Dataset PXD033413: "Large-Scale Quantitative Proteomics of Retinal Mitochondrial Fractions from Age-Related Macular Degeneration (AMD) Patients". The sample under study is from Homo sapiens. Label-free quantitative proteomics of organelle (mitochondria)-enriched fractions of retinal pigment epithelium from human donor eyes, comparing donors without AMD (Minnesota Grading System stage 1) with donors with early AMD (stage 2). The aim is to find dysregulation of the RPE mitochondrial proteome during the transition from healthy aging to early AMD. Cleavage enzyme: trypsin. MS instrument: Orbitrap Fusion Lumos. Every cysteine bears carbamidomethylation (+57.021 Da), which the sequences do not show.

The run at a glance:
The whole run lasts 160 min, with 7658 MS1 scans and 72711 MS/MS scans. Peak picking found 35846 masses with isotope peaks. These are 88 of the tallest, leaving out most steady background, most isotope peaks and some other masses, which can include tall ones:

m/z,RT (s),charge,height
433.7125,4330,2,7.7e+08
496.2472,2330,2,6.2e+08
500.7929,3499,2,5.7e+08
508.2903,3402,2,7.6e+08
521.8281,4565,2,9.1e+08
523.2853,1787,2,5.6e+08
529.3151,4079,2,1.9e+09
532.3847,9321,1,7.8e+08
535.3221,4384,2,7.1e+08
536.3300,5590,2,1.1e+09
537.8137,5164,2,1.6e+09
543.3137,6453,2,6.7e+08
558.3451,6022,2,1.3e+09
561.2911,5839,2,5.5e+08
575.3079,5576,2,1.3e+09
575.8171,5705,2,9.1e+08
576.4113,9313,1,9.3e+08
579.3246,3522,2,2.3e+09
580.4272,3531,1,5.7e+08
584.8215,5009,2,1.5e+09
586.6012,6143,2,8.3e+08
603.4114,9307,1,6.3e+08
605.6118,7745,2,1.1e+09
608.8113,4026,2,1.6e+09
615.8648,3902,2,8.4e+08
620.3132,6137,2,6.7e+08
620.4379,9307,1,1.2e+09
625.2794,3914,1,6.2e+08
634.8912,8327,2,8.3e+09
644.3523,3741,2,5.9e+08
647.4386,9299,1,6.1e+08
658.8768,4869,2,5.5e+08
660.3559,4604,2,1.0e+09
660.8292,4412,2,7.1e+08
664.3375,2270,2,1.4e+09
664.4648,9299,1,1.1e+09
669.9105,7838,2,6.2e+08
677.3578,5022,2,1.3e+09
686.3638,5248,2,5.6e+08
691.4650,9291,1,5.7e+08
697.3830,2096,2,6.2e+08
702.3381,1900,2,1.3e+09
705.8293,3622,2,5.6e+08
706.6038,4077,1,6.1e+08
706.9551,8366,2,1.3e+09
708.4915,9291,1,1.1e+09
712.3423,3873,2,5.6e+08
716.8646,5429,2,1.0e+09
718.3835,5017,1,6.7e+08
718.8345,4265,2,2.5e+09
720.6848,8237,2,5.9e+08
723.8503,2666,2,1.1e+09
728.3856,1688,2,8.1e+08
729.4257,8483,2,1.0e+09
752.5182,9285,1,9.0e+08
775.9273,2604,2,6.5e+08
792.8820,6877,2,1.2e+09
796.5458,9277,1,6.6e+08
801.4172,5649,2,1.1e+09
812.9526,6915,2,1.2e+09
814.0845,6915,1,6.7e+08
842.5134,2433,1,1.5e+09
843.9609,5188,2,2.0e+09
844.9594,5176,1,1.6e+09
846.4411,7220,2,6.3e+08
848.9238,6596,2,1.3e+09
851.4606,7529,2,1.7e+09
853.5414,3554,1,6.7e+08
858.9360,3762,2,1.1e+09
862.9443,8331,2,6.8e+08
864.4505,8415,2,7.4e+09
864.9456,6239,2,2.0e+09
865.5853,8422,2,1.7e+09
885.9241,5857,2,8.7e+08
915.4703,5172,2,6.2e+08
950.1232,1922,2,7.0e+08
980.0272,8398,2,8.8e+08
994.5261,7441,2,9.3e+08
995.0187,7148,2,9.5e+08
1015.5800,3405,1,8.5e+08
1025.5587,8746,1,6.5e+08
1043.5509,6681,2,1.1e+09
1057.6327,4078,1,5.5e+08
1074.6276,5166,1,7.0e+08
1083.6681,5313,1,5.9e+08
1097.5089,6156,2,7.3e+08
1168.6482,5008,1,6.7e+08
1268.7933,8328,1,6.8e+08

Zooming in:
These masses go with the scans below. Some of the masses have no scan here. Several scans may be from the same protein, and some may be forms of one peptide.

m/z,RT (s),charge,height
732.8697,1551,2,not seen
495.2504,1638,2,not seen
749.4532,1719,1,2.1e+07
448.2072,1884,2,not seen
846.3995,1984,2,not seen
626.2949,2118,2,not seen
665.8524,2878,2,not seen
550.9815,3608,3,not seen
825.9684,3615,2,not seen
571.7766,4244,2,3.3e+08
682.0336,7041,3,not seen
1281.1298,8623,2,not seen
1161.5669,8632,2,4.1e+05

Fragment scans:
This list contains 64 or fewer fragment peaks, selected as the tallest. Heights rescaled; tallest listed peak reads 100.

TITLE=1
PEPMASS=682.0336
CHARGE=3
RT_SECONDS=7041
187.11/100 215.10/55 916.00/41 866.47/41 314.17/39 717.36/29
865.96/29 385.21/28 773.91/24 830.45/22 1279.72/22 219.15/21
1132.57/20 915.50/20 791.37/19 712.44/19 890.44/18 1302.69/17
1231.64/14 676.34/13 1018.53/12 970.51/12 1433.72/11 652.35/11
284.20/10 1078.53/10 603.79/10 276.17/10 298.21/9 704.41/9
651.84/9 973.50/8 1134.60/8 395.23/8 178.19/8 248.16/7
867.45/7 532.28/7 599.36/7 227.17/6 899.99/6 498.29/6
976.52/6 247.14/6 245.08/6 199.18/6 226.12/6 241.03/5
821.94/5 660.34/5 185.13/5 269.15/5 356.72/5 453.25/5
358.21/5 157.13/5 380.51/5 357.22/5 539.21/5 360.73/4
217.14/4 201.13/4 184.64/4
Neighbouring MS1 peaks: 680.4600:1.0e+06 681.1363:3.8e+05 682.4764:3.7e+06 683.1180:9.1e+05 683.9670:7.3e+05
Interpreted peaks:
int AI-CO: 157.13
int AI: 185.13
a2: 187.11
int II-CO: 199.18
b2: 215.10
int II: 227.17
y2: 248.16
int VAI: 284.20
int AII: 298.21
b3: 314.17
a4: 357.22
b4: 385.21
y3: 395.23
b5: 498.29
y4: 532.28
y12++: 651.84
y6: 676.34
y13++: 717.36
y14++: 773.91
y7: 791.37
y15-NH3++: 821.94
y15++: 830.45
y16++: 865.96
y16++ 13C: 866.47
y8: 890.44
y17++: 915.50
y17++ 13C: 916.00
y9: 1018.53
y10: 1132.57
y11: 1231.64
y12: 1302.69
y13: 1433.72
Candidate sequences: {"DVVAIIMAVNKVDGSHFTK": "99%"}
From: Rod cGMP-specific 3',5'-cyclic phosphodiesterase subunit alpha (PDE6A, P16499)

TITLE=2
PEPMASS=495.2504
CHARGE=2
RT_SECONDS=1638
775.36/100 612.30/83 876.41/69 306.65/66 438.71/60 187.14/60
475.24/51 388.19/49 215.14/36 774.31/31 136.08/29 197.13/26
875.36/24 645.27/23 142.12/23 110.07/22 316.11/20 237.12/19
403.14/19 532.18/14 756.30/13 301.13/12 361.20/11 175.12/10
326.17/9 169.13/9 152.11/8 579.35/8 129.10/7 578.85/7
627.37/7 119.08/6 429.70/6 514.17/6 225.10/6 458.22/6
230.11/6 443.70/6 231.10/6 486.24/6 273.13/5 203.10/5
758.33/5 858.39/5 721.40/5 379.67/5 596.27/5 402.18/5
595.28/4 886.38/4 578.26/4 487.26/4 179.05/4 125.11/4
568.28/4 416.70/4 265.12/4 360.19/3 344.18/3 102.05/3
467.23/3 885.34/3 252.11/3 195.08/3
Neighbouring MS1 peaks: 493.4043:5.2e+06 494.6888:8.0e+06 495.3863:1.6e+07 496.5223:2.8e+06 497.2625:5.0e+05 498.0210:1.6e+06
Interpreted peaks:
imm. H: 110.07
imm. Y: 136.08
y1: 175.12
a2: 187.14
b2-H2O: 197.13
b2: 215.14
int TY-CO: 237.12
int HN: 252.11
int TY: 265.12
int YH-CO: 273.13
int YH: 301.13
y4++: 306.65
b3-H2O: 360.19
y2: 361.20
y5-NH3++: 379.67
y5++: 388.19
int TYH: 402.18
y6-H2O++: 429.70
y6++: 438.71
y3-NH3: 458.22
y3: 475.24
parent-H2O++: 486.24
y4-NH3: 595.28
y4: 612.30
y5: 775.36
y6: 876.41
Candidate sequences: {"ITYHNWR": "99%"}
From: Rod cGMP-specific 3',5'-cyclic phosphodiesterase subunit alpha (PDE6A, P16499) (or a close relative)
Likely interfering peptide: LTELESHC/2 at m/z 494.72, with y1 179.05, y2 316.11, b3 344.18, y3 403.14, y4 532.18, y5 645.27, y6 774.31, y7 875.36

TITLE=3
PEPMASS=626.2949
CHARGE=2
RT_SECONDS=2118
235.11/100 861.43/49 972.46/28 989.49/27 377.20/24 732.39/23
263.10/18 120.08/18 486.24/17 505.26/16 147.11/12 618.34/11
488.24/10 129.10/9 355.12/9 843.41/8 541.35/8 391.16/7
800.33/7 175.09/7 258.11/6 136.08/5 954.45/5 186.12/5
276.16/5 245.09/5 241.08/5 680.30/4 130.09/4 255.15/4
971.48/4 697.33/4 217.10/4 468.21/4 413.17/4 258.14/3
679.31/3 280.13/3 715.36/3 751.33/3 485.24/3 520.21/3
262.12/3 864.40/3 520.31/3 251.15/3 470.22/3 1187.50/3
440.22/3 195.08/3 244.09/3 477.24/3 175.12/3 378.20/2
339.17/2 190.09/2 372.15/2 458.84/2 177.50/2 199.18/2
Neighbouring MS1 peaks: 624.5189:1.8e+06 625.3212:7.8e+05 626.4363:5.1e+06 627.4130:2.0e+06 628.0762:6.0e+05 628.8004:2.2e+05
Interpreted peaks:
imm. F: 120.08
y1-H2O: 129.10
y1-NH3: 130.09
y1: 147.11
a2: 235.11
int EN: 244.09
b2-H2O: 245.09
int QE: 258.11
y2-H2O: 258.14
b2: 263.10
y2: 276.16
y3: 377.20
b3: 391.16
y8-H2O++: 486.24
y4-NH3: 488.24
y4: 505.26
b4: 520.21
y5: 618.34
y6-NH3: 715.36
y6: 732.39
y7-H2O: 843.41
y7: 861.43
y8-H2O: 971.48
y8-NH3: 972.46
y8: 989.49
Candidate sequences: {"DFQENLQTEK": "99%"}
From: Rod cGMP-specific 3',5'-cyclic phosphodiesterase subunit alpha (PDE6A, P16499)

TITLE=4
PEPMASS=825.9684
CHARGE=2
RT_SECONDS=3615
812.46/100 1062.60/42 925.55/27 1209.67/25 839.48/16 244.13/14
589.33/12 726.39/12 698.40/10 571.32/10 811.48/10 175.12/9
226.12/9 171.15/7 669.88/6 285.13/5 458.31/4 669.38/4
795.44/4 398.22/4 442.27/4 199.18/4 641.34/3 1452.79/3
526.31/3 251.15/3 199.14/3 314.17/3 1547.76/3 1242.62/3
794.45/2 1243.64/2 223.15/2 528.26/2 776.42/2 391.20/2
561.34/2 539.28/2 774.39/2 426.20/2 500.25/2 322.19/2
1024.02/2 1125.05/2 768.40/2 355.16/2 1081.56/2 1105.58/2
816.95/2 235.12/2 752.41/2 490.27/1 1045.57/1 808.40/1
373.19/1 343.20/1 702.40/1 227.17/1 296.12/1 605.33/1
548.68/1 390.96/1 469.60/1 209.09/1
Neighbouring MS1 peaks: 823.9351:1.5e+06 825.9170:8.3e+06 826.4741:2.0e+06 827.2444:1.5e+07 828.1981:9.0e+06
Interpreted peaks:
a2: 171.15
y1: 175.12
b2: 199.14
int HI-CO: 223.15
int PQ: 226.12
int DK: 244.13
int HI: 251.15
int FH: 285.13
b3: 314.17
int VDK: 343.20
int PQE: 355.16
int DKF: 391.20
y7-NH3++: 398.22
int PQEA: 426.20
b4: 442.27
y4: 458.31
int KFHI: 526.31
int DKFH: 528.26
int PQEAL: 539.28
a5: 561.34
b5-H2O: 571.32
b5: 589.33
y10++: 605.33
y11++: 669.38
y11++ 13C: 669.88
a6: 698.40
b6: 726.39
y7-H2O: 794.45
y7-NH3: 795.44
a7: 811.48
y7: 812.46
b7: 839.48
y8: 925.55
y9-NH3: 1045.57
y9: 1062.60
y10: 1209.67
y12: 1452.79
Candidate sequences: {"VVDKFHIPQEALVR": "99%"}
From: Rod cGMP-specific 3',5'-cyclic phosphodiesterase subunit alpha (PDE6A, P16499)

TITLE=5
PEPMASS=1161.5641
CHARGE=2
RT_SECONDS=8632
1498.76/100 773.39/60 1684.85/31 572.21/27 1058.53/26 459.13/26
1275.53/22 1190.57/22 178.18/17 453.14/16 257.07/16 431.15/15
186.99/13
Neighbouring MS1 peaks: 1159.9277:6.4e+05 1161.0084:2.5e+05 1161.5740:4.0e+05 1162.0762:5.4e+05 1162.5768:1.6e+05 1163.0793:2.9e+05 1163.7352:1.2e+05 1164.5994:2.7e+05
Interpreted peaks:
y7: 773.39
y10: 1058.53
y14: 1498.76
y15: 1684.85
Candidate sequences: {"EFFDVWPVLMGEVPPYSGPR": "60%"}
From: Rod cGMP-specific 3',5'-cyclic phosphodiesterase subunit alpha (PDE6A, P16499), if the peptide is right

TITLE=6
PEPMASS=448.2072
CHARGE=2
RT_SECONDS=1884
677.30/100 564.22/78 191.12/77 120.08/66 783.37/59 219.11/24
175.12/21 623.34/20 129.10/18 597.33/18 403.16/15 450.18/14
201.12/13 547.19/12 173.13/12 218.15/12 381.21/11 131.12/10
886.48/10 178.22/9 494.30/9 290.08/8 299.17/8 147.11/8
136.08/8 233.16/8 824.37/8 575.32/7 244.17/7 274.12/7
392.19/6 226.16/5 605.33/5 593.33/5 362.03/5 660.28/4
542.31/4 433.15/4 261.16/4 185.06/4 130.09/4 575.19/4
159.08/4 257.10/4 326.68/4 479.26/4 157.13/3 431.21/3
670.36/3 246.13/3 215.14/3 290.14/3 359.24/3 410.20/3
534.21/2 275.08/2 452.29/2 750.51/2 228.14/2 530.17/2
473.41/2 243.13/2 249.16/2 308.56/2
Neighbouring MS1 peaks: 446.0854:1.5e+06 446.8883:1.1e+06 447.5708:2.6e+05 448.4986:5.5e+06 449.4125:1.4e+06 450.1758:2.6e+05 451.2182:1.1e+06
Interpreted peaks:
imm. F: 120.08
y1: 175.12
a2: 191.12
b2: 219.11
int LN: 228.14
int FL-CO: 233.16
int FL: 261.16
int NC: 275.08
y2: 290.14
y3-NH3: 433.15
y3: 450.18
y4-NH3: 547.19
y4: 564.22
y5-NH3: 660.28
y5: 677.30
y6: 824.37
Candidate sequences: {"AFLNCDR": "99%"}
From: Rod cGMP-specific 3',5'-cyclic phosphodiesterase subunit alpha (PDE6A, P16499)
Likely interfering peptide: LCELYAK/2 at m/z 448.73, with y1 147.11, y2 218.15, b2 274.12, y3 381.21, b3 403.16, y4 494.30, y5 623.34, y6 783.37

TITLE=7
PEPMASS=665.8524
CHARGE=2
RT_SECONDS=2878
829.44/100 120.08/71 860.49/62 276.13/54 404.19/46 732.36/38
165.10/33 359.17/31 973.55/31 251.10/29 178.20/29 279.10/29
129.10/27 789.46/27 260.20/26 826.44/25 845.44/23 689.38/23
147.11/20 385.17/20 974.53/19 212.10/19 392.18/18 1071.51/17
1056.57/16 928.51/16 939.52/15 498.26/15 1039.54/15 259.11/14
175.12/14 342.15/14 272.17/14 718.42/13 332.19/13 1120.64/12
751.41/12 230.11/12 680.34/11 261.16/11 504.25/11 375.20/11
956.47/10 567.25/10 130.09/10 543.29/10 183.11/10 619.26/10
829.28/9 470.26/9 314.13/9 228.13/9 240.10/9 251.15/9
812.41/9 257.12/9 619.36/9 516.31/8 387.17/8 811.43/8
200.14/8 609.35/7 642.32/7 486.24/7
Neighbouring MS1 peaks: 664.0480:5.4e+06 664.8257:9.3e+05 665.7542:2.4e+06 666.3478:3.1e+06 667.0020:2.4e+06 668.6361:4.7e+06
Interpreted peaks:
y1-H2O: 129.10
y1-NH3: 130.09
y1: 147.11
a2: 251.10
y2: 260.20
b2: 279.10
b3: 392.18
y8++: 470.26
b5: 642.32
y6: 689.38
y7: 826.44
y8: 939.52
b8: 956.47
b9: 1071.51
Candidate sequences: {"DYILHGKEDIK": "99%"}
From: Rod cGMP-specific 3',5'-cyclic phosphodiesterase subunit alpha (PDE6A, P16499)

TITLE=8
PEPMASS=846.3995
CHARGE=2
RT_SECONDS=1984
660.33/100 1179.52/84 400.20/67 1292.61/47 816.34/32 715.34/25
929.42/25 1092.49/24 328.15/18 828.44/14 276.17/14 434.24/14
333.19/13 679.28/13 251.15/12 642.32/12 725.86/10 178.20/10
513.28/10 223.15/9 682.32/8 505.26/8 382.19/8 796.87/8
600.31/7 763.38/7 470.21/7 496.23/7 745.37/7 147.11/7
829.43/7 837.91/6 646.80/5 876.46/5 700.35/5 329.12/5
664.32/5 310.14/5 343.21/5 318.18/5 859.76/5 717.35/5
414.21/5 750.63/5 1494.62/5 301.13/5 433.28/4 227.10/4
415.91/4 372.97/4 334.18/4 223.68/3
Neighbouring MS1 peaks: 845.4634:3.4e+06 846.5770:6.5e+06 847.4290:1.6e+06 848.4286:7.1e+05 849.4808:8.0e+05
Interpreted peaks:
int HL-CO: 223.15
int HL: 251.15
y2: 276.17
int YH: 301.13
b3: 400.20
int YHL: 414.21
b4: 513.28
b5: 600.31
y10++: 646.80
y5: 679.28
y11++: 715.34
b6-H2O: 745.37
b6: 763.38
y12++: 796.87
y6: 816.34
b7: 876.46
y7: 929.42
y8: 1092.49
y9: 1179.52
y10: 1292.61
Candidate sequences: {"VYHLSYLHNCETR": "99%"}
From: Rod cGMP-specific 3',5'-cyclic phosphodiesterase subunit alpha (PDE6A, P16499)

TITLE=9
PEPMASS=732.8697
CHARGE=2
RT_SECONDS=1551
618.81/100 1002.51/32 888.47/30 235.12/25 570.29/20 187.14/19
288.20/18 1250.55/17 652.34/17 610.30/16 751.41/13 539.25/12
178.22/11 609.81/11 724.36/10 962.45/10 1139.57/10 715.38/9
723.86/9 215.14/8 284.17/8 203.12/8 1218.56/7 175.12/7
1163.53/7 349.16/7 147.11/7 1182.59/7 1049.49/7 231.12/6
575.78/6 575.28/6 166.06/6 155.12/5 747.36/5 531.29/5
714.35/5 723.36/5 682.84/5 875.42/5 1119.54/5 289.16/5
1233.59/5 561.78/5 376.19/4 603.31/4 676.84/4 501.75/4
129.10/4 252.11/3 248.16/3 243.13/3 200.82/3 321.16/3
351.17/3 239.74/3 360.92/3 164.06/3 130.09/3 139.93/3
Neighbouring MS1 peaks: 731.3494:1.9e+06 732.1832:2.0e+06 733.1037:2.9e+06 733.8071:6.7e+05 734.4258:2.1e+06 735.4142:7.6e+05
Interpreted peaks:
y1: 175.12
int PH: 235.12
int HN: 252.11
y2: 289.16
b6-NH3++: 349.16
y3: 376.19
y8++: 501.75
y4: 539.25
y9-NH3++: 561.78
y9++: 570.29
y10-H2O++: 609.81
y10-NH3++: 610.30
y10++: 618.81
y5: 652.34
parent-H2O++: 723.86
parent-NH3++: 724.36
y6: 751.41
y7: 888.47
y8: 1002.51
y9: 1139.57
Candidate sequences: {"LDPHNHVLYSNR": "99%"}
From: Stress-induced-phosphoprotein 1 (STIP1, P31948)

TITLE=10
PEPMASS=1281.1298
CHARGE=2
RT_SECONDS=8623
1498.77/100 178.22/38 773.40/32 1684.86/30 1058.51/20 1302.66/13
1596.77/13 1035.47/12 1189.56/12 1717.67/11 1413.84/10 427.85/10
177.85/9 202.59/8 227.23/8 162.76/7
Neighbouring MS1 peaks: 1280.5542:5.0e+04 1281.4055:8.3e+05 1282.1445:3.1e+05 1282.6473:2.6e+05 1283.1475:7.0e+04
Interpreted peaks:
y7: 773.40
y10: 1058.51
y11: 1189.56
y12: 1302.66
y14: 1498.77
y15: 1684.86
Candidate sequences: {"(-17.03)-QKEFFDVWPVLMGEVPPYSGPR": "90%"}
From: Rod cGMP-specific 3',5'-cyclic phosphodiesterase subunit alpha (PDE6A, P16499)

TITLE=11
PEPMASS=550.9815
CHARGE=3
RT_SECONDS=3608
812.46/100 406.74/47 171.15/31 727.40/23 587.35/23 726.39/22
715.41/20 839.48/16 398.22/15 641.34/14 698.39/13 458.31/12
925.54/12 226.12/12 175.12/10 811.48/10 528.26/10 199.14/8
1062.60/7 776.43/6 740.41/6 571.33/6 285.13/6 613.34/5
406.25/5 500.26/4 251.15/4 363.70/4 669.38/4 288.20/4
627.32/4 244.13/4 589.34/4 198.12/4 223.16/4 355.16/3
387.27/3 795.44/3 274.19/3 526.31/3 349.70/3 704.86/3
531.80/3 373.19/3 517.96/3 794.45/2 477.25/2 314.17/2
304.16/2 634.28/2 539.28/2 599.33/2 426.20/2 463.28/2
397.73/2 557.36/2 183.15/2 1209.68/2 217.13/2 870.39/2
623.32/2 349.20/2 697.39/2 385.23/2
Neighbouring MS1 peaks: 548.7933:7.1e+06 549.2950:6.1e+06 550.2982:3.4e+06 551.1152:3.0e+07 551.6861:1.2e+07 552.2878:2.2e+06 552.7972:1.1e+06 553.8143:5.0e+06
Same neutral mass as scan 4, in a different charge state and at about the same time. The peaks in common include that scan's b7, y1, y4, y7, y8, y9, y10 and y11++.
Interpreted peaks:
a2: 171.15
y1: 175.12
int PQ-CO: 198.12
b2: 199.14
int HI-CO: 223.16
int PQ: 226.12
int DK: 244.13
int HI: 251.15
y2: 274.19
int FH: 285.13
b3: 314.17
y6-H2O++: 349.20
int PQE: 355.16
b6++: 363.70
y3: 387.27
y7-H2O++: 397.73
y7-NH3++: 398.22
y7++: 406.74
int PQEA: 426.20
y4: 458.31
y8++: 463.28
y13+++: 517.96
int KFHI: 526.31
int DKFH: 528.26
y9++: 531.80
int PQEAL: 539.28
b5-H2O: 571.33
y5: 587.35
b5: 589.34
y11++: 669.38
y6: 715.41
b6: 726.39
y13++: 776.43
y7-H2O: 794.45
y7-NH3: 795.44
a7: 811.48
y7: 812.46
b7: 839.48
y8: 925.54
y9: 1062.60
y10: 1209.68
Candidate sequences: {"VVDKFHIPQEALVR": "99%"}
From: Rod cGMP-specific 3',5'-cyclic phosphodiesterase subunit alpha (PDE6A, P16499)

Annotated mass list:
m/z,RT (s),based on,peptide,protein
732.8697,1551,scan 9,LDPHNHVLYSNR,STIP1
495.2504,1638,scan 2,ITYHNWR,PDE6A (or a close relative)
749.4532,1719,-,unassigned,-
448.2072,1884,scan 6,AFLNCDR,PDE6A
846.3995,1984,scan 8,VYHLSYLHNCETR,PDE6A
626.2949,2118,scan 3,DFQENLQTEK,PDE6A
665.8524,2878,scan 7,DYILHGKEDIK,PDE6A
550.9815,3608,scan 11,VVDKFHIPQEALVR,PDE6A
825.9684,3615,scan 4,VVDKFHIPQEALVR,PDE6A
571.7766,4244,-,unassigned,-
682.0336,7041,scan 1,DVVAIIMAVNKVDGSHFTK,PDE6A
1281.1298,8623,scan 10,(-17.03)-QKEFFDVWPVLMGEVPPYSGPR,PDE6A
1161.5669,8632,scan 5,EFFDVWPVLMGEVPPYSGPR (uncertain),"PDE6A, if the peptide is right"

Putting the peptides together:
- Scans 1, 2, 3, 4, 6, 7, 8, 10 and 11: 8 peptides of Rod cGMP-specific 3',5'-cyclic phosphodiesterase subunit alpha (PDE6A, P16499). These scans cover residues 67-76, 187-205, 224-236, 268-274, 285-306, 320-330, 531-544 and 556-562 of its 860 residues. 1 of the peptides could also come from a close relative. Scan 5 may belong here too.